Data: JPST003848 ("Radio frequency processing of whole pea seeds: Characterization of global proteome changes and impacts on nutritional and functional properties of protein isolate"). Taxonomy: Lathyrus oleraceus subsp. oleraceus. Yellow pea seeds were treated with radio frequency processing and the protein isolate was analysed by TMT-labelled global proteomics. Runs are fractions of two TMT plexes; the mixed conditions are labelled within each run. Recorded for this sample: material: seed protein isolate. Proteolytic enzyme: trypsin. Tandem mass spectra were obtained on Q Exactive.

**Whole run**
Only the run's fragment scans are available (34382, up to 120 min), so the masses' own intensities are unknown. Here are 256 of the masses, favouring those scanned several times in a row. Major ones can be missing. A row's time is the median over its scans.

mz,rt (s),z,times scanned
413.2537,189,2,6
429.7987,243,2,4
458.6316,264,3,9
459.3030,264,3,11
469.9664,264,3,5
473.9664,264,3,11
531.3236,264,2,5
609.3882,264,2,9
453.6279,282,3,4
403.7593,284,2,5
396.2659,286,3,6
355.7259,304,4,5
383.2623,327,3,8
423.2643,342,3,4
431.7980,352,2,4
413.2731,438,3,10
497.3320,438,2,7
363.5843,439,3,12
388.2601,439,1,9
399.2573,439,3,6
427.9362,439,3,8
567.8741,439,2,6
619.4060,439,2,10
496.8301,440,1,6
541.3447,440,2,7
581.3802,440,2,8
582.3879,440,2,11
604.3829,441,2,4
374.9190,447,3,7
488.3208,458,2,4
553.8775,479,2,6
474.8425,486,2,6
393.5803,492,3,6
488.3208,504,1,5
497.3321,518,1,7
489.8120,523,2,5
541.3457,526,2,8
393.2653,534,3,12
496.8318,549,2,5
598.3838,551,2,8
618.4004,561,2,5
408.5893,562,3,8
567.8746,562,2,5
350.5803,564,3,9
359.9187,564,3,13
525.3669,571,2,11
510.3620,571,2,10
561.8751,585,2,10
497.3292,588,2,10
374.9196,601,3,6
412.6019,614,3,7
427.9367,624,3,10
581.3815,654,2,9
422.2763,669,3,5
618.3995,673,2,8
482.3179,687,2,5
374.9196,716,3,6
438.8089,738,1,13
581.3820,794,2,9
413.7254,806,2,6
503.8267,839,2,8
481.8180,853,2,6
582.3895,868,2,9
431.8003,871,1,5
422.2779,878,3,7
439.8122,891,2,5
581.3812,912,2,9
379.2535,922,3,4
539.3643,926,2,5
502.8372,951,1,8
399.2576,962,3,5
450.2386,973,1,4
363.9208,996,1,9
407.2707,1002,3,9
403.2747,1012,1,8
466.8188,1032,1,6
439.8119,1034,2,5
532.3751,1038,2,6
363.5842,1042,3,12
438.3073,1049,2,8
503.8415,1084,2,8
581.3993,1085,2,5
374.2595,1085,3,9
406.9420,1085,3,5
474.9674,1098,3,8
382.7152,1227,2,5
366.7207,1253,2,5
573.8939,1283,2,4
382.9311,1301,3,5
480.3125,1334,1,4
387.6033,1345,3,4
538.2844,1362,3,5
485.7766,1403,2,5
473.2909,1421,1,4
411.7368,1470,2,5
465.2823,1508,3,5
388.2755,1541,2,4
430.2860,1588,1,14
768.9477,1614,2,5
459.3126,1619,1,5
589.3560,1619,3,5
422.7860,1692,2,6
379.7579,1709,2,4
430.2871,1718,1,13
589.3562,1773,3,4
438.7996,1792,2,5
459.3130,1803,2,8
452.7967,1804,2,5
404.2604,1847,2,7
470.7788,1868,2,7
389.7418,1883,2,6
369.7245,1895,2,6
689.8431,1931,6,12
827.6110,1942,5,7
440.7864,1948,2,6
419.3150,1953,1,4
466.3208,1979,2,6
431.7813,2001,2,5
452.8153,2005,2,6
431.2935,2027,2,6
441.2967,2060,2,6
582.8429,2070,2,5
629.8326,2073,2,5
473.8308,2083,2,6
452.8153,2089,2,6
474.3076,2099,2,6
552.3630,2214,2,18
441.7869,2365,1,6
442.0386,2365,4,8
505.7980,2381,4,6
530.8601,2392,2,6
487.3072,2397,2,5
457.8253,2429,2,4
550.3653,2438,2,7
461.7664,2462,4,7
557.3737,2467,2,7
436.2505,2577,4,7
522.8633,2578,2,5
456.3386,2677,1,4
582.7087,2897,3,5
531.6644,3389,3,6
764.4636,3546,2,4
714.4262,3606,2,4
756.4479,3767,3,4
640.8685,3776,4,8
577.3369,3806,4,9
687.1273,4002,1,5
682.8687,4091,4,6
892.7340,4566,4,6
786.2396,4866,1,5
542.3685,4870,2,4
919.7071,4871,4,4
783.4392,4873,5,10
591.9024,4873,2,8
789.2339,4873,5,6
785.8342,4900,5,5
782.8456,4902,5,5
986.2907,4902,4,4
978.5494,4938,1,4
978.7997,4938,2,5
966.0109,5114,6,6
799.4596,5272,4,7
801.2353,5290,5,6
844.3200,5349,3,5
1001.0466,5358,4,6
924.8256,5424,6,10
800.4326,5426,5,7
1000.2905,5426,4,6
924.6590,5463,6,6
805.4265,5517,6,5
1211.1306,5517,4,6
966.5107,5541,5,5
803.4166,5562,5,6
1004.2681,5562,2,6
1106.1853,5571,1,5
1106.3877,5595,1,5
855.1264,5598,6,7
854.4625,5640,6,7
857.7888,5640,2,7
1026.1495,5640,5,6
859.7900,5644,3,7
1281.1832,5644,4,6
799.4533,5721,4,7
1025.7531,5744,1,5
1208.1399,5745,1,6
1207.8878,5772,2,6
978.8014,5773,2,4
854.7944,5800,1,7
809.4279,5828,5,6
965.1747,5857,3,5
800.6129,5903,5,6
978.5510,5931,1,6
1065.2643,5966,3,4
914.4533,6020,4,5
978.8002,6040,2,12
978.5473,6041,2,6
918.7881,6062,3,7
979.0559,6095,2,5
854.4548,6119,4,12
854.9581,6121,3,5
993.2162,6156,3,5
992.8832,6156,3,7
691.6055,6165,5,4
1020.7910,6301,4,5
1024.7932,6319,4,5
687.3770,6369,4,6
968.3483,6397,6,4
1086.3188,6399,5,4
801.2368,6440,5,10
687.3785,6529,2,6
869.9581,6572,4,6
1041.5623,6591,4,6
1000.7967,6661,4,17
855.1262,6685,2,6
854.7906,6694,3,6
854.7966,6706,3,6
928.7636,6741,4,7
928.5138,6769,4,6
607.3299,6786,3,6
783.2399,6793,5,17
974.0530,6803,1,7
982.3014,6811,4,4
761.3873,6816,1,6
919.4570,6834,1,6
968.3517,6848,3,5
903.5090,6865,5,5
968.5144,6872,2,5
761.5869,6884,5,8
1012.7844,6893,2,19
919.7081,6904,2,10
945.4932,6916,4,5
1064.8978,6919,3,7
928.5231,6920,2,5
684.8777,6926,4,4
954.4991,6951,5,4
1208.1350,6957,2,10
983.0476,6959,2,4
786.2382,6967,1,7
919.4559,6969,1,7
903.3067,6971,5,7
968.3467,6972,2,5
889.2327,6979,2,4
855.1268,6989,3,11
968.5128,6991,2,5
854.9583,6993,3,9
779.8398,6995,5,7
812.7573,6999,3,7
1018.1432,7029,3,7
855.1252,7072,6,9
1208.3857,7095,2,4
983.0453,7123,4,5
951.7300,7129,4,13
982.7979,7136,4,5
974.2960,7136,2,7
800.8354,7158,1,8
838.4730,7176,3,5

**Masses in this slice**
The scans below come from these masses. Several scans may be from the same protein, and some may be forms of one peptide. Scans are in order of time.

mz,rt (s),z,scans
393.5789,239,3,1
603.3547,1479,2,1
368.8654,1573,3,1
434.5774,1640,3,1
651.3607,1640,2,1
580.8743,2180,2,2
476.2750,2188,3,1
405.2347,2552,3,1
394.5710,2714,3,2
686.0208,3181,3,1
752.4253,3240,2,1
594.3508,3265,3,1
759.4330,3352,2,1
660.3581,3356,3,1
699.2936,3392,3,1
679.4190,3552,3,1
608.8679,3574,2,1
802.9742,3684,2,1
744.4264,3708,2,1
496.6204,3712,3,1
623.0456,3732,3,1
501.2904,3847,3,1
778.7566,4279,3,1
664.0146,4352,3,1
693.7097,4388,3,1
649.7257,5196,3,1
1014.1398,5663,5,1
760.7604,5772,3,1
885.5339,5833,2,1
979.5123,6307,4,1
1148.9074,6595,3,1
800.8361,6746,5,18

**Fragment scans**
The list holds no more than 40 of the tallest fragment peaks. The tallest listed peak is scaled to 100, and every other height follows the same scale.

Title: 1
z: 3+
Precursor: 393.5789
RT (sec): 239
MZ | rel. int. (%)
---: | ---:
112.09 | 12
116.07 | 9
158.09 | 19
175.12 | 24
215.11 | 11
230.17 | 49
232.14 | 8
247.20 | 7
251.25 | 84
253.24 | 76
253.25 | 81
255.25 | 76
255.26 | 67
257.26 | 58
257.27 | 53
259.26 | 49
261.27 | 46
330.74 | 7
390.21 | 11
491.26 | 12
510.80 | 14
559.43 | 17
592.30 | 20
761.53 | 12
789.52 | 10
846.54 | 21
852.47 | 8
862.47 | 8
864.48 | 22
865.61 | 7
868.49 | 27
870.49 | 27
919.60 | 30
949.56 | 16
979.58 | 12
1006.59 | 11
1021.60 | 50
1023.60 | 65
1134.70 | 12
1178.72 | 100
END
Match: (tmt)-K(tmt)TTGTGR
Match confidence: high, 90%
Identified fragments:
* 175.12 = y1
* 232.14 = y2
* 390.21 = y4
* 491.26 = y5
* 592.30 = y6
* 789.52 = b3
* 846.54 = b4
* 158.09 = y1-17
* 215.11 = y2-17
* 559.43 = a1
* 761.53 = a3
* 1178.72 = p
* 112.09 = imm(R-17)
* 230.17 = whole tag

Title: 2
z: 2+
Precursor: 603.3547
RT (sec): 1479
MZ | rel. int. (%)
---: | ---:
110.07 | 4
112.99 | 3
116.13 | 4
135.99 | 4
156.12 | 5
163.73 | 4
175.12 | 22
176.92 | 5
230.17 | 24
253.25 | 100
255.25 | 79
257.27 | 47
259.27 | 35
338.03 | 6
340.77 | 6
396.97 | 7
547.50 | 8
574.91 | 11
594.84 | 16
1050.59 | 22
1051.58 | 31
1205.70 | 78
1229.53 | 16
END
Match: no confident match

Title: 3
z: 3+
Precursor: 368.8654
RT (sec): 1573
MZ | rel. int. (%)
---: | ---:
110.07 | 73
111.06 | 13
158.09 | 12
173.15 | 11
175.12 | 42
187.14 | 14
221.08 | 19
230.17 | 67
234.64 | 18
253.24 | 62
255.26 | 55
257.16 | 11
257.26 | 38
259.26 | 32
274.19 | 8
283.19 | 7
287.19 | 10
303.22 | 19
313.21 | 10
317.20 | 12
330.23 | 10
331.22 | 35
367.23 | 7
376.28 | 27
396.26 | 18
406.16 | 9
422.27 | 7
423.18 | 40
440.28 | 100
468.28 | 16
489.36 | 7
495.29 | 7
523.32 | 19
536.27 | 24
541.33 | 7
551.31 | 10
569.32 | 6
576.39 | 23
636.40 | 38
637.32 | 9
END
Match: [+229.1629]-THTLC[+45.9877]VR
Match confidence: high, 90%
Identified fragments:
* 175.12 = y1
* 274.19 = y2
* 423.18 = y3
* 536.27 = y4
* 637.32 = y5
* 331.22 = b1
* 468.28 = b2
* 234.64 = b2^2
* 569.32 = b3
* 158.09 = y1-17
* 257.16 = y2-17
* 406.16 = y3-17
* 551.31 = b3-18
* 303.22 = a1
* 440.28 = a2
* 541.33 = a3
* 110.07 = imm(H)
* 230.17 = whole tag

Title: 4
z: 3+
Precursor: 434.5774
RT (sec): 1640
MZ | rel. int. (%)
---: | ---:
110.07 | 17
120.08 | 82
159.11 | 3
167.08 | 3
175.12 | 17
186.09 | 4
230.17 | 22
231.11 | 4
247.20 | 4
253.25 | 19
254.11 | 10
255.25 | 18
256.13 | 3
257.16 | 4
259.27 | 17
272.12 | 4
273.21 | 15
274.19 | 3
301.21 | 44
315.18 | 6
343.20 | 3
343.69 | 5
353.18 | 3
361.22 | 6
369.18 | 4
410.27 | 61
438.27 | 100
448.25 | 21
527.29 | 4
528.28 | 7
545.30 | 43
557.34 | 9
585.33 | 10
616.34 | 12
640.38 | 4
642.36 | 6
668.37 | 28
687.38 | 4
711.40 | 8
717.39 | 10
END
Match: (tmt)-AHFTAPSSVR
Match confidence: very high, 99%
Identified fragments:
* 175.12 = y1
* 274.19 = y2
* 361.22 = y3
* 448.25 = y4
* 545.30 = y5
* 616.34 = y6
* 717.39 = y7
* 301.21 = b1
* 438.27 = b2
* 585.33 = b3
* 343.69 = b4^2
* 257.16 = y2-17
* 527.29 = y5-18
* 528.28 = y5-17
* 668.37 = b4-18
* 273.21 = a1
* 410.27 = a2
* 557.34 = a3
* 254.11 = internal PSS-18
* 256.13 = internal APS
* 272.12 = internal PSS
* 110.07 = imm(H)
* 120.08 = imm(F)
* 230.17 = whole tag

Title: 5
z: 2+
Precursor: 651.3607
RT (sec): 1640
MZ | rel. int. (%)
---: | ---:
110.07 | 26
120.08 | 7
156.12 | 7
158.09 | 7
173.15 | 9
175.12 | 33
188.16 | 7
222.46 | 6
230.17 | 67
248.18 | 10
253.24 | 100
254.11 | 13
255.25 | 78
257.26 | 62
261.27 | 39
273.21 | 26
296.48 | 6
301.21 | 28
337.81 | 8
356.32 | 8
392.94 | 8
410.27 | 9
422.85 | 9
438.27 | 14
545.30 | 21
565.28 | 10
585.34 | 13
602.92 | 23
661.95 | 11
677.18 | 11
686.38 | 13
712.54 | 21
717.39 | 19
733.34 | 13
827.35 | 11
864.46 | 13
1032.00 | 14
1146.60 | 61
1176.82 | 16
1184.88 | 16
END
The same neutral mass as scan 4, at another charge and at about the same time. Shared peaks include scan 4's b1, b2, b3, y1, y5 and y7.
Match: (tmt)-AHFTAPSSVR
Match confidence: very high, 99%
Identified fragments:
* 175.12 = y1
* 545.30 = y5
* 717.39 = y7
* 864.46 = y8
* 301.21 = b1
* 438.27 = b2
* 585.34 = b3
* 686.38 = b4
* 158.09 = y1-17
* 273.21 = a1
* 410.27 = a2
* 110.07 = imm(H)
* 120.08 = imm(F)
* 230.17 = whole tag

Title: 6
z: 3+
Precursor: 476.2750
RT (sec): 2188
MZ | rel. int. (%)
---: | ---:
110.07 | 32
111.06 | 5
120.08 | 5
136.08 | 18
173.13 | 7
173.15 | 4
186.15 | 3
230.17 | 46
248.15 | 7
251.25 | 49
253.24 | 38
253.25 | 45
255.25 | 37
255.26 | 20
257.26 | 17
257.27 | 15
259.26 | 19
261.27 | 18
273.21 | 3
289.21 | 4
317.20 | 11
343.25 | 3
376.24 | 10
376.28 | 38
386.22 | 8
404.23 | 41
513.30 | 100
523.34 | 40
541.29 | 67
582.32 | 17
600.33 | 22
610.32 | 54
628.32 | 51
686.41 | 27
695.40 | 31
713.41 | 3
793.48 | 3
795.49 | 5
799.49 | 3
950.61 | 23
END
Match: (tmt)-SSHSLYFK(tmt)
Match confidence: very high, 99%
Identified fragments:
* 376.28 = y1
* 523.34 = y2
* 686.41 = y3
* 799.49 = y4
* 317.20 = b1
* 404.23 = b2
* 541.29 = b3
* 628.32 = b4
* 386.22 = b2-18
* 610.32 = b4-18
* 289.21 = a1
* 376.24 = a2
* 513.30 = a3
* 600.33 = a4
* 110.07 = imm(H)
* 120.08 = imm(F)
* 136.08 = imm(Y)
* 230.17 = whole tag

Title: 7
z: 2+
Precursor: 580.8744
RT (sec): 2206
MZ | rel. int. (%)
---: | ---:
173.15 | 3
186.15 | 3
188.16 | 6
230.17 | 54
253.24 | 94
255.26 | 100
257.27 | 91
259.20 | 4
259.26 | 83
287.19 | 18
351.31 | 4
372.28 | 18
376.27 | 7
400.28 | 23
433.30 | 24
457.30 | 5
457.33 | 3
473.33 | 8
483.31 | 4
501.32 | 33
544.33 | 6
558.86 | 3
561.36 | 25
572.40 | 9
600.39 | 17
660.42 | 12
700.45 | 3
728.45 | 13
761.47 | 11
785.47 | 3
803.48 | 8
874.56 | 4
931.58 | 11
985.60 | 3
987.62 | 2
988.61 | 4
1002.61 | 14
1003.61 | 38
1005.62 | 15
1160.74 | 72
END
Match: (tmt)-GLTVQGK(tmt)
Match confidence: very high, 99%
Identified fragments:
* 376.27 = y1
* 433.30 = y2
* 561.36 = y3
* 660.42 = y4
* 761.47 = y5
* 874.56 = y6
* 287.19 = b1
* 400.28 = b2
* 501.32 = b3
* 600.39 = b4
* 728.45 = b5
* 785.47 = b6
* 544.33 = y3-17
* 483.31 = b3-18
* 259.20 = a1
* 372.28 = a2
* 473.33 = a3
* 572.40 = a4
* 700.45 = a5
* 1160.74 = p
* 230.17 = whole tag

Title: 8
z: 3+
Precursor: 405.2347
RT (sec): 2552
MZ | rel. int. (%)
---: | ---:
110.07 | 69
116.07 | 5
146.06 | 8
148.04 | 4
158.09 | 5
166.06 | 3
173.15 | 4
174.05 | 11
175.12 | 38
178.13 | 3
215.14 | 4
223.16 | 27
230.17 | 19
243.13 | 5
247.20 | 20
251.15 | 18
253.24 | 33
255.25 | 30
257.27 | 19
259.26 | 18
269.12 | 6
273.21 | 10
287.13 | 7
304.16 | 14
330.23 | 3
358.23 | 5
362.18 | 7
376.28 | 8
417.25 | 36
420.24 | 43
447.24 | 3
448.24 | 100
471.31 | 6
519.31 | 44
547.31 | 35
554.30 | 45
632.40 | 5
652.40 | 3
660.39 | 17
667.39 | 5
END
Match: (tmt)-W(diox)VIHIER
Match confidence: high, 90%
Identified fragments:
* 175.12 = y1
* 304.16 = y2
* 417.25 = y3
* 554.30 = y4
* 667.39 = y5
* 448.24 = b1
* 547.31 = b2
* 660.39 = b3
* 158.09 = y1-17
* 287.13 = y2-17
* 420.24 = a1
* 519.31 = a2
* 632.40 = a3
* 215.14 = internal IE-28
* 223.16 = internal IH-28
* 243.13 = internal IE
* 251.15 = internal IH
* 110.07 = imm(H)
* 230.17 = whole tag

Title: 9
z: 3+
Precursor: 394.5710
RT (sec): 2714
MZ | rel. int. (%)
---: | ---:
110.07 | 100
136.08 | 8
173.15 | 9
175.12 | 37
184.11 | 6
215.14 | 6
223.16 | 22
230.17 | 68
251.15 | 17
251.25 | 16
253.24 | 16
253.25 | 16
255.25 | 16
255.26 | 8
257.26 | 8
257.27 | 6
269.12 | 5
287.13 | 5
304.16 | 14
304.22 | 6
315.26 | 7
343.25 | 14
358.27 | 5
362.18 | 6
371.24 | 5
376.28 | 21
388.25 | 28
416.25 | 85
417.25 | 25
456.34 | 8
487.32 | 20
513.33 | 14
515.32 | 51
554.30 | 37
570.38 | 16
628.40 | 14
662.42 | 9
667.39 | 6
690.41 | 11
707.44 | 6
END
Compared with scan 8, the neutral mass is about 31.99 Da lighter. Recurring here: scan 8's y1, y2, y3, y4 and y5. Moved by the same mass: that scan's b1 to 416.25, b2 to 515.32, b3 to 628.40.
Match: (tmt)-WVIHIER
Match confidence: very high, 99%
Identified fragments:
* 175.12 = y1
* 304.16 = y2
* 417.25 = y3
* 554.30 = y4
* 667.39 = y5
* 416.25 = b1
* 515.32 = b2
* 628.40 = b3
* 287.13 = y2-17
* 388.25 = a1
* 487.32 = a2
* 223.16 = internal IH-28
* 251.15 = internal IH
* 110.07 = imm(H)
* 230.17 = whole tag

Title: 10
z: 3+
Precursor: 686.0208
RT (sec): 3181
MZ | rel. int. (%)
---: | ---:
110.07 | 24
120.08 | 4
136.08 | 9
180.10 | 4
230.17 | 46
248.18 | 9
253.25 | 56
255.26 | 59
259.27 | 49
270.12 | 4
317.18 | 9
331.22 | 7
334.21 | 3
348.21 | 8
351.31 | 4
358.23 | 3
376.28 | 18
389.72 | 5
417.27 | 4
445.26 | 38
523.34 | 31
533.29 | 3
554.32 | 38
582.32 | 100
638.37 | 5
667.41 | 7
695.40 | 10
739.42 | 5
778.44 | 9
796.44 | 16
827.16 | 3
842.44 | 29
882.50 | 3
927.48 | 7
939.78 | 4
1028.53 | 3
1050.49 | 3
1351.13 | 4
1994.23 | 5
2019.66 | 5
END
Match: (tmt)-TNHIM(ox)WTMGTDFK(tmt)
Match confidence: very high, 99%
Identified fragments:
* 376.28 = y1
* 523.34 = y2
* 638.37 = y3
* 739.42 = y4
* 796.44 = y5
* 927.48 = y6
* 331.22 = b1
* 445.26 = b2
* 582.32 = b3
* 695.40 = b4
* 348.21 = b4^2
* 842.44 = b5
* 778.44 = y5-18
* 417.27 = a2
* 554.32 = a3
* 667.41 = a4
* 1028.53 = p^2
* 110.07 = imm(H)
* 120.08 = imm(F)
* 230.17 = whole tag

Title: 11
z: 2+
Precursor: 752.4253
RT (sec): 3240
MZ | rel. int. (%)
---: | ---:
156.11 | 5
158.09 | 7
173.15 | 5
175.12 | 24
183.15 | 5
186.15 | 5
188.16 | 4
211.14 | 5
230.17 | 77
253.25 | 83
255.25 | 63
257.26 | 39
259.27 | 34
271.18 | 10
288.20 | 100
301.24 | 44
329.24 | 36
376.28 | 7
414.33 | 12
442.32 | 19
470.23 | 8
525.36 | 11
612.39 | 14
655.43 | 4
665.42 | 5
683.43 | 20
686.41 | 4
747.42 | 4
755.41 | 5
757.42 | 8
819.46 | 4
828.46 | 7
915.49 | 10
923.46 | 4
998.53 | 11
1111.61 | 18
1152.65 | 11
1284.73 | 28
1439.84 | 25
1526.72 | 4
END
Match: (tmt)-VLM(ox)SAPLSGDLR
Match confidence: very high, 99%
Identified fragments:
* 175.12 = y1
* 288.20 = y2
* 757.42 = y7
* 828.46 = y8
* 915.49 = y9
* 329.24 = b1
* 442.32 = b2
* 158.09 = y1-17
* 271.18 = y2-17
* 998.53 = y10-64
* 1111.61 = y11-64
* 525.36 = b3-64
* 612.39 = b4-64
* 683.43 = b5-64
* 1152.65 = b10-64
* 301.24 = a1
* 414.33 = a2
* 470.23 = internal PLSGD
* 230.17 = whole tag

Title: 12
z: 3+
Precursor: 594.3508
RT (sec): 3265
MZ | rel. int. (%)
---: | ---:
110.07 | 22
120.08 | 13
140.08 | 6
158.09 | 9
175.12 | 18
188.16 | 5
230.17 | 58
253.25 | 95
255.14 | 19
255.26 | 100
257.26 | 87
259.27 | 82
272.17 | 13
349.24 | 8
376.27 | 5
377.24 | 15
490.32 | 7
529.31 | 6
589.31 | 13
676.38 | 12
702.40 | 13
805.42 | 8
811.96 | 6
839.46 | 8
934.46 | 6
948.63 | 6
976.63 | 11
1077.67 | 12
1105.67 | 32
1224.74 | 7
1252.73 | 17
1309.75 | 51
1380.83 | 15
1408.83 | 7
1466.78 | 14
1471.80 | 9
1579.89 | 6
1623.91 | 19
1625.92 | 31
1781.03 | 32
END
Match: (tmt)-FLK(tmt)EEFGVTPR
Match confidence: very high, 99%
Identified fragments:
* 175.12 = y1
* 272.17 = y2
* 529.31 = y5
* 676.38 = y6
* 805.42 = y7
* 934.46 = y8
* 377.24 = b1
* 490.32 = b2
* 976.63 = b4
* 1105.67 = b5
* 1252.73 = b6
* 1309.75 = b7
* 1408.83 = b8
* 158.09 = y1-17
* 255.14 = y2-17
* 349.24 = a1
* 948.63 = a4
* 1077.67 = a5
* 1224.74 = a6
* 1380.83 = a8
* 1781.03 = p
* 120.08 = imm(F)
* 230.17 = whole tag

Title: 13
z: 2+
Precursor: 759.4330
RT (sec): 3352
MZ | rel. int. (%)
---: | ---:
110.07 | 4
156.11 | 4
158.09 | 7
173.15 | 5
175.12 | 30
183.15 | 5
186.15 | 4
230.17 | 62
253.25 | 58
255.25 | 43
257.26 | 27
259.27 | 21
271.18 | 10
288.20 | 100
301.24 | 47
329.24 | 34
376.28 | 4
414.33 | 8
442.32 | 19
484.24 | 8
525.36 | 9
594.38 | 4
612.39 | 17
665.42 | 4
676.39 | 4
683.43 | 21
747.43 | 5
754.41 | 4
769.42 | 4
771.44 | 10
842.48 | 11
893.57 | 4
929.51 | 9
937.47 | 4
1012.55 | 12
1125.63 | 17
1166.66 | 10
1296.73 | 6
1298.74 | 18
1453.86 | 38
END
Match: (tmt)-VLM(ox)SAPLSADLR
Match confidence: very high, 99%
Identified fragments:
* 175.12 = y1
* 288.20 = y2
* 771.44 = y7
* 842.48 = y8
* 929.51 = y9
* 329.24 = b1
* 442.32 = b2
* 676.39 = b4
* 747.43 = b5
* 158.09 = y1-17
* 271.18 = y2-17
* 754.41 = y7-17
* 1012.55 = y10-64
* 1125.63 = y11-64
* 525.36 = b3-64
* 612.39 = b4-64
* 683.43 = b5-64
* 893.57 = b7-64
* 1166.66 = b10-64
* 301.24 = a1
* 414.33 = a2
* 484.24 = internal PLSAD
* 230.17 = whole tag

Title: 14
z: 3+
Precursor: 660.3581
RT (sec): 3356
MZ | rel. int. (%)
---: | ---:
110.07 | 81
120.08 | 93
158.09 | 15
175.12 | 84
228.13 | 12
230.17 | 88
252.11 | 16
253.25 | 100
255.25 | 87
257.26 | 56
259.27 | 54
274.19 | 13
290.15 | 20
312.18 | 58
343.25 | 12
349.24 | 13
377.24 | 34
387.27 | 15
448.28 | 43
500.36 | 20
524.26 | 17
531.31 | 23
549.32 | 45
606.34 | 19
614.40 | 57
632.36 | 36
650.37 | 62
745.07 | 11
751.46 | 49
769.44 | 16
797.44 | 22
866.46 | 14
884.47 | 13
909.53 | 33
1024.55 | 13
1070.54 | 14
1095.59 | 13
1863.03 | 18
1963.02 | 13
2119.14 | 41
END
Match: (tmt)-FATTFSADGTHNLIVR
Match confidence: very high, 99%
Identified fragments:
* 175.12 = y1
* 274.19 = y2
* 387.27 = y3
* 500.36 = y4
* 614.40 = y5
* 751.46 = y6
* 909.53 = y8
* 1024.55 = y9
* 1095.59 = y10
* 377.24 = b1
* 448.28 = b2
* 549.32 = b3
* 650.37 = b4
* 797.44 = b5
* 884.47 = b6
* 1070.54 = b8
* 158.09 = y1-17
* 531.31 = b3-18
* 632.36 = b4-18
* 866.46 = b6-18
* 349.24 = a1
* 769.44 = a5
* 228.13 = internal NL
* 252.11 = internal HN
* 110.07 = imm(H)
* 120.08 = imm(F)
* 230.17 = whole tag

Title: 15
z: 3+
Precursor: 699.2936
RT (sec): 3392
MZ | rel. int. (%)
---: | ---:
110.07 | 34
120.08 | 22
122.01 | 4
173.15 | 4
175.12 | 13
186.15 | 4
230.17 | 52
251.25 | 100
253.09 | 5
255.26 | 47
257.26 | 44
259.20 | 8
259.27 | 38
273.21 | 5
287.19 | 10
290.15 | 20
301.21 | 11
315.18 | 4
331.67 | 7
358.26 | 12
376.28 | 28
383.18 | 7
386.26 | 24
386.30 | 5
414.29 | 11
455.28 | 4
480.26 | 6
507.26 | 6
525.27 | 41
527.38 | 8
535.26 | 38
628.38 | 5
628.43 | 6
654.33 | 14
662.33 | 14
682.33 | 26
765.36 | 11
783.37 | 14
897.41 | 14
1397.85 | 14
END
Match: [+229.1629]-GVC[+45.9877]FTNASC[+45.9877]DDHC[+45.9877]K[+229.1629]
Match confidence: high, 90%
Identified fragments:
* 376.28 = y1
* 525.27 = y2
* 662.33 = y3
* 331.67 = y3^2
* 287.19 = b1
* 386.26 = b2
* 535.26 = b3
* 682.33 = b4
* 783.37 = b5
* 897.41 = b6
* 765.36 = b5-18
* 259.20 = a1
* 358.26 = a2
* 507.26 = a3
* 654.33 = a4
* 253.09 = internal DH
* 110.07 = imm(H)
* 120.08 = imm(F)
* 230.17 = whole tag

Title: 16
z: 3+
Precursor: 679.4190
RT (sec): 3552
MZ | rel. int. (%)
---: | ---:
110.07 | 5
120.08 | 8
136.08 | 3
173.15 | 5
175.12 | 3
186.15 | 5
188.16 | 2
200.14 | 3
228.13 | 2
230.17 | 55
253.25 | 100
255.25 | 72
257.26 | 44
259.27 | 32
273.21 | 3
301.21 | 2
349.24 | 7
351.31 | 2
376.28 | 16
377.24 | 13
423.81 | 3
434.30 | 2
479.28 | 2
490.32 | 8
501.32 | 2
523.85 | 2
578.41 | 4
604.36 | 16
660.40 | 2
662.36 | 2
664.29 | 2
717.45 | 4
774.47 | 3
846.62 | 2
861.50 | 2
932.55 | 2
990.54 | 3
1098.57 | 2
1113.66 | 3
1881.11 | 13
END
Match: (tmt)-FLNIGSEAELK(tmt)K(tmt)
Match confidence: very high, 99%
Identified fragments:
* 376.28 = y1
* 846.62 = y3
* 423.81 = y3^2
* 523.85 = y5^2
* 660.40 = y8^2
* 377.24 = b1
* 490.32 = b2
* 604.36 = b3
* 717.45 = b4
* 774.47 = b5
* 861.50 = b6
* 990.54 = b7
* 349.24 = a1
* 120.08 = imm(F)
* 230.17 = whole tag

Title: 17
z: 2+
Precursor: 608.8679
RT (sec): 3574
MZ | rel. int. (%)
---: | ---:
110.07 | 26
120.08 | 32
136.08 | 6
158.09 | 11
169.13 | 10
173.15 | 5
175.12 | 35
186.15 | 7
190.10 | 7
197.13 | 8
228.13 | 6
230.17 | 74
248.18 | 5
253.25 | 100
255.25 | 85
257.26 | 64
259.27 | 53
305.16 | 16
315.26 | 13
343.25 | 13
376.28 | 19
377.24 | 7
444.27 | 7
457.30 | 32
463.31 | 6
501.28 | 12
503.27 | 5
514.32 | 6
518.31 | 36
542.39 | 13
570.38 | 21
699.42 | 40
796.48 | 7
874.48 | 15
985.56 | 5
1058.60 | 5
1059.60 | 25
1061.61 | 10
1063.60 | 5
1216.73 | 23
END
Match: (tmt)-LNIEPVFR
Match confidence: very high, 99%
Identified fragments:
* 175.12 = y1
* 518.31 = y4
* 874.48 = y7
* 343.25 = b1
* 457.30 = b2
* 570.38 = b3
* 699.42 = b4
* 796.48 = b5
* 158.09 = y1-17
* 305.16 = y2-17
* 501.28 = y4-17
* 315.26 = a1
* 542.39 = a3
* 1216.73 = p
* 120.08 = imm(F)
* 230.17 = whole tag

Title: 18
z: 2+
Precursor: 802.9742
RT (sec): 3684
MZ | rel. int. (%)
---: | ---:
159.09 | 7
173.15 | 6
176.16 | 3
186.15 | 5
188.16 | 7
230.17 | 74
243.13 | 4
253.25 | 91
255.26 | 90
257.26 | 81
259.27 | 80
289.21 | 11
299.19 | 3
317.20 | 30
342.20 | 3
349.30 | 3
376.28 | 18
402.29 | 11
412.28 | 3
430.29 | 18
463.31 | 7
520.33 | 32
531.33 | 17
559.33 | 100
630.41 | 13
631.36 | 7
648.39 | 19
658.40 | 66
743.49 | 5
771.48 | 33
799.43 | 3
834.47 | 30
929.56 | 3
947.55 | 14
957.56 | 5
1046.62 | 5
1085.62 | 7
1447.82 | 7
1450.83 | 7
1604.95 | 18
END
Match: (tmt)-SLEVIWQGSK(tmt)
Match confidence: very high, 99%
Identified fragments:
* 376.28 = y1
* 463.31 = y2
* 520.33 = y3
* 648.39 = y4
* 834.47 = y5
* 947.55 = y6
* 1046.62 = y7
* 317.20 = b1
* 430.29 = b2
* 559.33 = b3
* 658.40 = b4
* 771.48 = b5
* 957.56 = b6
* 1085.62 = b7
* 631.36 = y4-17
* 412.28 = b2-18
* 289.21 = a1
* 402.29 = a2
* 531.33 = a3
* 630.41 = a4
* 743.49 = a5
* 929.56 = a6
* 243.13 = internal LE
* 342.20 = internal LEV
* 159.09 = imm(W)
* 230.17 = whole tag

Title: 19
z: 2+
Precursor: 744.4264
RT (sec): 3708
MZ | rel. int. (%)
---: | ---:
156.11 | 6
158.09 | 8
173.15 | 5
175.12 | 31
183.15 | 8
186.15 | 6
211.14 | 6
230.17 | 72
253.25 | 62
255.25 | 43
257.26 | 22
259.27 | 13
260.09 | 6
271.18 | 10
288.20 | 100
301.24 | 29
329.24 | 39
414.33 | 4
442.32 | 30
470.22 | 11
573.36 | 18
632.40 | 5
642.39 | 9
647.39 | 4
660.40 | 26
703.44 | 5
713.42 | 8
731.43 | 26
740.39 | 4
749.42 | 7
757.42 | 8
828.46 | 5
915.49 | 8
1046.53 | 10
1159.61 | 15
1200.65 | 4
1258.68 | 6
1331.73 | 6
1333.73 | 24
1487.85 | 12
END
Compared with scan 11, the neutral mass is about 16.00 Da lighter. Shared peaks include scan 11's b1, b2, y1, y2, y7, y8 and y9.
Match: (tmt)-VLMSAPLSGDLR
Match confidence: very high, 99%
Identified fragments:
* 175.12 = y1
* 288.20 = y2
* 757.42 = y7
* 828.46 = y8
* 915.49 = y9
* 1046.53 = y10
* 1159.61 = y11
* 329.24 = b1
* 442.32 = b2
* 573.36 = b3
* 660.40 = b4
* 731.43 = b5
* 1200.65 = b10
* 158.09 = y1-17
* 271.18 = y2-17
* 740.39 = y7-17
* 642.39 = b4-18
* 713.42 = b5-18
* 301.24 = a1
* 414.33 = a2
* 632.40 = a4
* 703.44 = a5
* 1487.85 = p
* 183.15 = internal PL-28
* 211.14 = internal PL
* 260.09 = internal SGD
* 470.22 = internal PLSGD
* 230.17 = whole tag

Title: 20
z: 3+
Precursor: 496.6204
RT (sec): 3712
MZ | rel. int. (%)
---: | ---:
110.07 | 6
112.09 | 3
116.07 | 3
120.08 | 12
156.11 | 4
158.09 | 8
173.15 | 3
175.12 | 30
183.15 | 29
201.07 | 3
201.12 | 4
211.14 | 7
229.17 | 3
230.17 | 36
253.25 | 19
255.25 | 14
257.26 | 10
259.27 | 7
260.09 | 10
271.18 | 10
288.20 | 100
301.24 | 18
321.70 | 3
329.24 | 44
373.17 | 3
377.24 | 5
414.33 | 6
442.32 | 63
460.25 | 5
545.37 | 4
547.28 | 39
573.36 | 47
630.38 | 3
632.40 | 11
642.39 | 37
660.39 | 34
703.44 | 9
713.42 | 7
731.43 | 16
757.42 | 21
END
The same neutral mass as scan 19, at another charge and at about the same time. Recurring here: scan 19's b1, b2, b3, b4, b5, y1, y2 and y7.
Match: (tmt)-VLMSAPLSGDLR
Match confidence: very high, 99%
Identified fragments:
* 175.12 = y1
* 288.20 = y2
* 460.25 = y4
* 547.28 = y5
* 757.42 = y7
* 329.24 = b1
* 442.32 = b2
* 573.36 = b3
* 660.39 = b4
* 731.43 = b5
* 158.09 = y1-17
* 271.18 = y2-17
* 642.39 = b4-18
* 713.42 = b5-18
* 301.24 = a1
* 414.33 = a2
* 545.37 = a3
* 632.40 = a4
* 703.44 = a5
* 183.15 = internal PL-28
* 201.12 = internal LS
* 211.14 = internal PL
* 260.09 = internal SGD
* 373.17 = internal LSGD
* 112.09 = imm(R-17)
* 230.17 = whole tag

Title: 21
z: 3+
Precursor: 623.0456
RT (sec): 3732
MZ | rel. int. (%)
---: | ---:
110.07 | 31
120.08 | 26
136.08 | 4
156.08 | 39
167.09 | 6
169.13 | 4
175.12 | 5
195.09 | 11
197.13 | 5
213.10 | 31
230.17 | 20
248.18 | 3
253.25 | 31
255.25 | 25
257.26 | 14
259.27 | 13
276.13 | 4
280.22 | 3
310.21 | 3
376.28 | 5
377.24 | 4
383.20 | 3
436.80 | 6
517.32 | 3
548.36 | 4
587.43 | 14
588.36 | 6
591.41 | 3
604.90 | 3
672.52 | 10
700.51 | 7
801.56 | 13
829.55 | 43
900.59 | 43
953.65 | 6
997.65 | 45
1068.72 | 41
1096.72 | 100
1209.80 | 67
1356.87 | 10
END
Match: (tmt)-K(tmt)IEAPVLFQGIGH
Match confidence: very high, 99%
Identified fragments:
* 156.08 = y1
* 213.10 = y2
* 383.20 = y4
* 587.43 = b1
* 700.51 = b2
* 829.55 = b3
* 900.59 = b4
* 997.65 = b5
* 1096.72 = b6
* 1209.80 = b7
* 1356.87 = b8
* 195.09 = y2-18
* 672.52 = a2
* 801.56 = a3
* 1068.72 = a6
* 169.13 = internal PV-28
* 197.13 = internal PV
* 276.13 = internal FQ
* 310.21 = internal PVL
* 110.07 = imm(H)
* 120.08 = imm(F)
* 230.17 = whole tag

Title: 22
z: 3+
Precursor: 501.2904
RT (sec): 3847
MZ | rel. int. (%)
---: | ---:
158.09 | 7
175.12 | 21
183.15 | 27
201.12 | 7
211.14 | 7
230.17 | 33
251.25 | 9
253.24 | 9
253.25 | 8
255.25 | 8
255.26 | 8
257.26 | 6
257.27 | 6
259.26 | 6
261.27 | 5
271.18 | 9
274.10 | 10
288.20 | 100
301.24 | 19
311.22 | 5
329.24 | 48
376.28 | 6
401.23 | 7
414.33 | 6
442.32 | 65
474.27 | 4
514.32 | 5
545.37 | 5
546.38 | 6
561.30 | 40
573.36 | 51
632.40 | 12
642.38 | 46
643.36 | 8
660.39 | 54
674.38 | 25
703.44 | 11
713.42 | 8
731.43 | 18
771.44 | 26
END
Relative to scan 13, this peptide measures about 16.00 Da lighter. Shared peaks include scan 13's b1, b2, y1, y2 and y7. Moved by the same mass: scan 13's b4 to 660.39, b5 to 731.43.
Match: (tmt)-VLMSAPLSADLR
Match confidence: very high, 99%
Identified fragments:
* 175.12 = y1
* 288.20 = y2
* 474.27 = y4
* 561.30 = y5
* 674.38 = y6
* 771.44 = y7
* 329.24 = b1
* 442.32 = b2
* 573.36 = b3
* 660.39 = b4
* 731.43 = b5
* 158.09 = y1-17
* 271.18 = y2-17
* 642.38 = b4-18
* 713.42 = b5-18
* 301.24 = a1
* 414.33 = a2
* 545.37 = a3
* 632.40 = a4
* 703.44 = a5
* 183.15 = internal PL-28
* 201.12 = internal LS
* 211.14 = internal PL
* 274.10 = internal SAD
* 230.17 = whole tag

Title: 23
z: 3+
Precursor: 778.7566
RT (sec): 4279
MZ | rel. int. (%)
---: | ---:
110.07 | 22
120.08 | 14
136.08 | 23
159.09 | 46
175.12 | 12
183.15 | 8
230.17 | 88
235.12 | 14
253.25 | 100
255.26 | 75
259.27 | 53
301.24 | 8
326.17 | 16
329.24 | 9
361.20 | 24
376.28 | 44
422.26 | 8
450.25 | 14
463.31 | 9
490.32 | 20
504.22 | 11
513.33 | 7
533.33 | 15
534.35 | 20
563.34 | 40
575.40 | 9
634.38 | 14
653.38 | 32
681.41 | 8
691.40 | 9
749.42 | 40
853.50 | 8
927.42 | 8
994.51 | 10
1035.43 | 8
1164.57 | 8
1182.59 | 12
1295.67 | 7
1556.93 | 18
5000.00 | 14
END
Match: (tmt)-GFVTGSTDTSLWTVYNK(tmt)
Match confidence: high, 90%
Identified fragments:
* 376.28 = y1
* 490.32 = y2
* 653.38 = y3
* 853.50 = y5
* 533.33 = b3
* 634.38 = b4
* 691.40 = b5
* 994.51 = b8
* 1182.59 = b10
* 1295.67 = b11
* 1164.57 = b10-18
* 120.08 = imm(F)
* 136.08 = imm(Y)
* 159.09 = imm(W)
* 230.17 = whole tag

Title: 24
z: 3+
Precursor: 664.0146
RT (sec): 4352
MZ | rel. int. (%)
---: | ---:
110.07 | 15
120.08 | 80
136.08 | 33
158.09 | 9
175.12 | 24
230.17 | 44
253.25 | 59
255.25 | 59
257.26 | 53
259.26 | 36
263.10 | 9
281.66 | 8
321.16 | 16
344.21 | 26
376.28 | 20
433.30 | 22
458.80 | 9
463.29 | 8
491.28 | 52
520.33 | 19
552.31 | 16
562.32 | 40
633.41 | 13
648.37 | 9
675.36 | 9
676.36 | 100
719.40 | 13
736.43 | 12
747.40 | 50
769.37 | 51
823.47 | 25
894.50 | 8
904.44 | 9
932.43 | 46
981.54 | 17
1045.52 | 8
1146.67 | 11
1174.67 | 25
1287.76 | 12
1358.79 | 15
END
Match: (tmt)-NFANAFDSASALTLYR
Match confidence: very high, 99%
Identified fragments:
* 175.12 = y1
* 552.31 = y4
* 736.43 = y6
* 823.47 = y7
* 894.50 = y8
* 981.54 = y9
* 344.21 = b1
* 491.28 = b2
* 562.32 = b3
* 676.36 = b4
* 747.40 = b5
* 158.09 = y1-17
* 321.16 = y2-17
* 648.37 = y5-17
* 719.40 = y6-17
* 463.29 = a2
* 263.10 = internal FD
* 120.08 = imm(F)
* 136.08 = imm(Y)
* 230.17 = whole tag

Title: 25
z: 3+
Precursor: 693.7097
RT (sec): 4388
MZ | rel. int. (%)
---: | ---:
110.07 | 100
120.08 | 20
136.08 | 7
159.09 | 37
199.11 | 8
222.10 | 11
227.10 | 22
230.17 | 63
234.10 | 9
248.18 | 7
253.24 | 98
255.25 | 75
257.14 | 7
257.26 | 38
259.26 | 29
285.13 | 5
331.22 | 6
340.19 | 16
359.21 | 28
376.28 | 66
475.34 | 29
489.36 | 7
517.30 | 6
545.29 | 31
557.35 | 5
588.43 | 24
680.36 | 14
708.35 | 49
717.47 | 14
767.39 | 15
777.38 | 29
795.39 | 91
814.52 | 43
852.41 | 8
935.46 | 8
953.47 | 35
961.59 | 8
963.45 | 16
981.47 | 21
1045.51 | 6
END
Match: (tmt)-EWYSWHFPELVK(tmt)
Match confidence: very high, 99%
Identified fragments:
* 376.28 = y1
* 475.34 = y2
* 588.43 = y3
* 717.47 = y4
* 814.52 = y5
* 961.59 = y6
* 359.21 = b1
* 545.29 = b2
* 708.35 = b3
* 795.39 = b4
* 981.47 = b5
* 777.38 = b4-18
* 963.45 = b5-18
* 331.22 = a1
* 517.30 = a2
* 680.36 = a3
* 767.39 = a4
* 953.47 = a5
* 199.11 = internal PE-28
* 227.10 = internal PE
* 257.14 = internal HF-28
* 285.13 = internal HF
* 340.19 = internal PEL
* 110.07 = imm(H)
* 120.08 = imm(F)
* 136.08 = imm(Y)
* 159.09 = imm(W)
* 230.17 = whole tag

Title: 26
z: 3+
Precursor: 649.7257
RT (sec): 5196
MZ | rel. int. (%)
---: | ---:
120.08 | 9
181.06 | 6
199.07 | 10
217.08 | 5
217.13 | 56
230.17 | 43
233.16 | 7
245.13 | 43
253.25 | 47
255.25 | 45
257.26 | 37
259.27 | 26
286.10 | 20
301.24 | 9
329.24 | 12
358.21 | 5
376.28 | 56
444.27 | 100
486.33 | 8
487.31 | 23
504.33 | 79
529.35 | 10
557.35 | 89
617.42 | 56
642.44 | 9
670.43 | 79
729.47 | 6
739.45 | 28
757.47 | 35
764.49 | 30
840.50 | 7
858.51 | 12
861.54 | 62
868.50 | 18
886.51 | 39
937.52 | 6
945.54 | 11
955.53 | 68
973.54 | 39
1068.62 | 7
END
Match: (tmt)-VDILSESLPFIQK(tmt)
Match confidence: very high, 99%
Identified fragments:
* 376.28 = y1
* 504.33 = y2
* 617.42 = y3
* 764.49 = y4
* 861.54 = y5
* 329.24 = b1
* 444.27 = b2
* 557.35 = b3
* 670.43 = b4
* 757.47 = b5
* 886.51 = b6
* 973.54 = b7
* 486.33 = y2-18
* 487.31 = y2-17
* 739.45 = b5-18
* 868.50 = b6-18
* 955.53 = b7-18
* 1068.62 = b8-18
* 301.24 = a1
* 529.35 = a3
* 642.44 = a4
* 729.47 = a5
* 858.51 = a6
* 945.54 = a7
* 199.07 = internal SE-18
* 217.08 = internal SE
* 217.13 = internal PF-28
* 245.13 = internal PF
* 358.21 = internal LPF
* 120.08 = imm(F)
* 230.17 = whole tag

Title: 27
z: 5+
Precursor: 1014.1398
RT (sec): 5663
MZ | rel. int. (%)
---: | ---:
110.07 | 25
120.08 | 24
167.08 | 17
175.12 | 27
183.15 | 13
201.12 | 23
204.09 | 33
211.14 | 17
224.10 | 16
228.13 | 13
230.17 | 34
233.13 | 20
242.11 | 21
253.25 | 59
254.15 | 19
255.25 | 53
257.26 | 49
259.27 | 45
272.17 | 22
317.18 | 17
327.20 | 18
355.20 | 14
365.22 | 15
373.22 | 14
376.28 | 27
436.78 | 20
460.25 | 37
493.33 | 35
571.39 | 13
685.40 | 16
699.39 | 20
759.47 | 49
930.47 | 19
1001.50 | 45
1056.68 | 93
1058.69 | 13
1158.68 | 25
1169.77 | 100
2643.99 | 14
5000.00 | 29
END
Match: unassigned

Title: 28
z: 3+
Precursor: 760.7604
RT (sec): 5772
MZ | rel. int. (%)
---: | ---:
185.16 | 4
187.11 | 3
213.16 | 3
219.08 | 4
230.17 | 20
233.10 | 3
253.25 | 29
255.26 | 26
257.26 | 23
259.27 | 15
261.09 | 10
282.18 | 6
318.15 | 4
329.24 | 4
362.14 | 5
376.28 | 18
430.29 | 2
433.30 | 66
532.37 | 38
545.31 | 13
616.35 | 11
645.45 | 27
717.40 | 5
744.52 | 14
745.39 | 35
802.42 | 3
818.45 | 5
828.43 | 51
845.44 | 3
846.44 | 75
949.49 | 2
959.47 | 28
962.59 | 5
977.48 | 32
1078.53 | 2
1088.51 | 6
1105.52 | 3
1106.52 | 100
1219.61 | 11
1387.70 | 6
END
Match: (tmt)-VTDAETMEIVSMVLVGK(tmt)
Match confidence: very high, 99%
Identified fragments:
* 376.28 = y1
* 433.30 = y2
* 532.37 = y3
* 645.45 = y4
* 744.52 = y5
* 962.59 = y7
* 329.24 = b1
* 430.29 = b2
* 545.31 = b3
* 616.35 = b4
* 745.39 = b5
* 846.44 = b6
* 977.48 = b7
* 1106.52 = b8
* 1219.61 = b9
* 828.43 = b6-18
* 959.47 = b7-18
* 1088.51 = b8-18
* 1387.70 = b11-18
* 717.40 = a5
* 818.45 = a6
* 949.49 = a7
* 1078.53 = a8
* 185.16 = internal IV-28
* 187.11 = internal VS
* 213.16 = internal IV
* 219.08 = internal SM
* 233.10 = internal TM
* 261.09 = internal ME
* 318.15 = internal VSM
* 362.14 = internal ETM
* 230.17 = whole tag

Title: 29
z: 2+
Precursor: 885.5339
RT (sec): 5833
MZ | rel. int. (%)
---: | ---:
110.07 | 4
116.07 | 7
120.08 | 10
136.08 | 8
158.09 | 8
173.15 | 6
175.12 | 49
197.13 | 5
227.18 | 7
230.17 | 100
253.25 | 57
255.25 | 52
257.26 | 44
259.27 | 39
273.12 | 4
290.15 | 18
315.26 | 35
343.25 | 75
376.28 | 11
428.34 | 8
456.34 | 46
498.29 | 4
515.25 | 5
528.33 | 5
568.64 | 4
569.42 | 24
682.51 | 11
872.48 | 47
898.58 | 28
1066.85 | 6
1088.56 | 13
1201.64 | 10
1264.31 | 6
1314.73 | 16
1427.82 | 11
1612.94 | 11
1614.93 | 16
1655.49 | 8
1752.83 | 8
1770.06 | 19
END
Match: (tmt)-LILLTDVAGILEDR
Match confidence: very high, 99%
Identified fragments:
* 175.12 = y1
* 290.15 = y2
* 872.48 = y8
* 1088.56 = y10
* 1201.64 = y11
* 1314.73 = y12
* 1427.82 = y13
* 343.25 = b1
* 456.34 = b2
* 569.42 = b3
* 682.51 = b4
* 898.58 = b6
* 158.09 = y1-17
* 273.12 = y2-17
* 515.25 = y4-17
* 315.26 = a1
* 428.34 = a2
* 1770.06 = p
* 227.18 = internal IL
* 230.17 = whole tag

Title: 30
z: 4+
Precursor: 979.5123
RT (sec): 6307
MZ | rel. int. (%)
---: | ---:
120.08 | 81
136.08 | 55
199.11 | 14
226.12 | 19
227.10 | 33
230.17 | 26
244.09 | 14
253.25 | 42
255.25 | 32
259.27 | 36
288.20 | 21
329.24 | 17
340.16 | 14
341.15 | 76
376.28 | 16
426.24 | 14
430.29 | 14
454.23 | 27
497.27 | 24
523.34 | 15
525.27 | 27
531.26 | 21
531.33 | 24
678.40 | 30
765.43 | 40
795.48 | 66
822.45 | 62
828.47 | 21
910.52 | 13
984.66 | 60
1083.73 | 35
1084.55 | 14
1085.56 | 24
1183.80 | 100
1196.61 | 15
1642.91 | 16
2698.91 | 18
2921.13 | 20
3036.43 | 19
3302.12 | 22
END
Match: (tmt)-VTTFSGFDSSYTLPEN(deam)IAIITLQEFDHGTVLLR
Match confidence: low, 55%
Competing matches: (tmt)-VTTFSGFDSSYTLPENIAIITLQEFDHGTVLLR as its M+1 isotope (very low, 20%); (tmt)-VTTFSGFDSSYTLPENIAIITLQ(deam)EFDHGTVLLR (very low, 15%)
The 1 Da shift has two readings: isotope or deamidation.
Identified fragments (best match):
* 288.20 = y2
* 795.48 = y7
* 910.52 = y8
* 329.24 = b1
* 430.29 = b2
* 531.33 = b3
* 678.40 = b4
* 765.43 = b5
* 822.45 = b6
* 1084.55 = b8
* 120.08 = imm(F)
* 136.08 = imm(Y)
* 230.17 = whole tag

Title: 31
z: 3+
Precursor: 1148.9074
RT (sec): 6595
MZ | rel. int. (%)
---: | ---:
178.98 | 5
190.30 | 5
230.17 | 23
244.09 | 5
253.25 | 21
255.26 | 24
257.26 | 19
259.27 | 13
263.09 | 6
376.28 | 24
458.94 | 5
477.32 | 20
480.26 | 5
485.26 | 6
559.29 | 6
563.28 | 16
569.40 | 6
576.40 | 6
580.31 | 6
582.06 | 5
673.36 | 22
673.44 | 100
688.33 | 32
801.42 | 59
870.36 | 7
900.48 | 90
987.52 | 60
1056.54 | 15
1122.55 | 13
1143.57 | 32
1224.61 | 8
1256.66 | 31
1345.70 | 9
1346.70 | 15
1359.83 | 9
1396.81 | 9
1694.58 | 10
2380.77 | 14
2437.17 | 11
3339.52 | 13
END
Match: [+229.1629]-EAEELVSSSLAC[+45.9877]LAESTLLTGC[+45.9877]QDPVTK[+229.1629]
Match confidence: high, 90%
Identified fragments:
* 376.28 = y1
* 477.32 = y2
* 576.40 = y3
* 673.44 = y4
* 1122.55 = y8
* 559.29 = b3
* 688.33 = b4
* 801.42 = b5
* 900.48 = b6
* 987.52 = b7
* 1345.70 = b11
* 1056.54 = b8-18
* 1143.57 = b9-18
* 1256.66 = b10-18
* 244.09 = internal QD
* 263.09 = internal C[+45.9877]L
* 230.17 = whole tag

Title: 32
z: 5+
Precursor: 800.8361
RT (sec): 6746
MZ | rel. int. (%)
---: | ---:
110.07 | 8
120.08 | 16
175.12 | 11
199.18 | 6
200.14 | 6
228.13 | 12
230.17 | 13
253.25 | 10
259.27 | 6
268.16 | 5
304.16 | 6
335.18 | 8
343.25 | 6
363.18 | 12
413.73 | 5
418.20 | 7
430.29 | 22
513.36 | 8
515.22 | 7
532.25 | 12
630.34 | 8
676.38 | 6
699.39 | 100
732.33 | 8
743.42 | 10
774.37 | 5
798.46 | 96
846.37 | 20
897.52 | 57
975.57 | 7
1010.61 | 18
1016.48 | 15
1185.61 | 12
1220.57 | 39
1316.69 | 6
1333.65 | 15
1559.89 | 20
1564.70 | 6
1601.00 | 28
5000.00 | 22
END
Match: unidentified
A peptide near this m/z would explain some peaks: (tmt)-LSPGDVVIIPAGHPVAITASSNLNLLGFGINAENNER/5 at m/z 800.64, with y1 175.12, y2 304.16, y3 418.20, b2 430.29, y4 532.25, b5 699.39, y6 732.33, b6 798.46, y7 846.37, b7 897.52, b8 1010.61, y9 1016.48, y11 1220.57, y12 1333.65

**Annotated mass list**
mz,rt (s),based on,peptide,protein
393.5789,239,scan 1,(tmt)-K(tmt)TTGTGR,Ribosomal protein L37 (A0A9D5APY5)
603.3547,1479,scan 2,no label,-
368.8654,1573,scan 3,[+229.1629]-THTLC[+45.9877]VR,Ribosomal protein L37 (A0A9D5APY5)
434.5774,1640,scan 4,(tmt)-AHFTAPSSVR,60S ribosomal protein L26A (A0A9D5B266)
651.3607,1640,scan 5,(tmt)-AHFTAPSSVR,60S ribosomal protein L26A (A0A9D5B266)
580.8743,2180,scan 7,(tmt)-GLTVQGK(tmt),Alpha-mannosidase (A0A9D4XW30)
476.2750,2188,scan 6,(tmt)-SSHSLYFK(tmt),Dolichyl-diphosphooligosaccharide--protein glycosyltransferase 48 kDa subunit (A0A9D4VS27)
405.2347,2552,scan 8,(tmt)-W(diox)VIHIER,60S ribosomal protein L26A (A0A9D5B266)
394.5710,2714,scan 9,(tmt)-WVIHIER,60S ribosomal protein L26A (A0A9D5B266)
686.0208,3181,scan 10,(tmt)-TNHIM(ox)WTMGTDFK(tmt),Alpha-mannosidase (A0A9D4XW30)
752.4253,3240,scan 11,(tmt)-VLM(ox)SAPLSGDLR,60S ribosomal protein L26A (A0A9D5B266)
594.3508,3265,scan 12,(tmt)-FLK(tmt)EEFGVTPR,Alpha-mannosidase (A0A9D4XW30)
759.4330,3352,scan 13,(tmt)-VLM(ox)SAPLSADLR,a variant or close relative of 60S ribosomal protein L26A (A0A9D5B266)
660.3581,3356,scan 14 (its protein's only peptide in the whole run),(tmt)-FATTFSADGTHNLIVR,a variant or close relative of PCI domain-containing protein (A0A9D4W097) (rests on one peptide)
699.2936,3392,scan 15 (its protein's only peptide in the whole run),[+229.1629]-GVC[+45.9877]FTNASC[+45.9877]DDHC[+45.9877]K[+229.1629],PI39 (or a close relative) (rests on one peptide)
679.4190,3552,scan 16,(tmt)-FLNIGSEAELK(tmt)K(tmt),Cytochrome P450 (A0A9D4XK08)
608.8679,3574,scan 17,(tmt)-LNIEPVFR,acetylglutamate kinase (A0A9D5AD54)
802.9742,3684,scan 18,(tmt)-SLEVIWQGSK(tmt),Alpha-mannosidase (A0A9D4XW30)
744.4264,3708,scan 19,(tmt)-VLMSAPLSGDLR,60S ribosomal protein L26A (A0A9D5B266)
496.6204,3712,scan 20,(tmt)-VLMSAPLSGDLR,60S ribosomal protein L26A (A0A9D5B266)
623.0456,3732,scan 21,(tmt)-K(tmt)IEAPVLFQGIGH,Dolichyl-diphosphooligosaccharide--protein glycosyltransferase 48 kDa subunit (A0A9D4VS27)
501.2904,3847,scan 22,(tmt)-VLMSAPLSADLR,a variant or close relative of 60S ribosomal protein L26A (A0A9D5B266)
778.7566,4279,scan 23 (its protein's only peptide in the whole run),(tmt)-GFVTGSTDTSLWTVYNK(tmt),"Phosphoribosylaminoimidazole-succinocarboxamide synthase, chloroplastic (A0A9D4YDR9) (rests on one peptide)"
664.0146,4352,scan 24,(tmt)-NFANAFDSASALTLYR,Cytochrome P450 (A0A9D4XK08)
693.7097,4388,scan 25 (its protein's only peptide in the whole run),(tmt)-EWYSWHFPELVK(tmt),Nucleolar protein 56 (A0A9D5AQ24) (rests on one peptide)
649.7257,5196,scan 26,(tmt)-VDILSESLPFIQK(tmt),acetylglutamate kinase (A0A9D5AD54)
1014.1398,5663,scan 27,no label,-
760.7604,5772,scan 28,(tmt)-VTDAETMEIVSMVLVGK(tmt),acetylglutamate kinase (A0A9D5AD54)
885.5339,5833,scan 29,(tmt)-LILLTDVAGILEDR,acetylglutamate kinase (A0A9D5AD54)
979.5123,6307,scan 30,(tmt)-VTTFSGFDSSYTLPEN(deam)IAIITLQEFDHGTVLLR (uncertain),Alpha-mannosidase (A0A9D4XW30)
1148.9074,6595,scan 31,[+229.1629]-EAEELVSSSLAC[+45.9877]LAESTLLTGC[+45.9877]QDPVTK[+229.1629],Alpha-mannosidase (A0A9D4XW30)
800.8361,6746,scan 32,no label,-

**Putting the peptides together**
- Scans 1 and 3: 2 peptides of Ribosomal protein L37 (KIW84_058215, A0A9D5APY5). These scans cover residues 15-21 and 57-63 of its 94 residues.
- Scans 4, 5, 8, 9, 11, 13, 19, 20 and 22: 4 peptides of 60S ribosomal protein L26A (KIW84_020132, A0A9D5B266) or of its close relatives.
- Scans 6 and 21: 2 peptides of Dolichyl-diphosphooligosaccharide--protein glycosyltransferase 48 kDa subunit (KIW84_074332, A0A9D4VS27). These scans cover residues 40-47 and 173-185 of its 433 residues.
- Scans 7, 10, 12, 18, 30 and 31: 6 peptides of Alpha-mannosidase (KIW84_033128, A0A9D4XW30). These scans cover residues 152-162, 207-216, 281-293, 434-461, 831-837 and 881-913 of its 1015 residues.
- Scans 16 and 24: 2 peptides of Cytochrome P450 (KIW84_045014, A0A9D4XK08). These scans cover residues 202-217 and 228-239 of its 502 residues.
- Scans 17, 26, 28 and 29: 4 peptides of acetylglutamate kinase (KIW84_050929, A0A9D5AD54). These scans cover residues 64-76, 131-138, 143-159 and 255-268 of its 341 residues.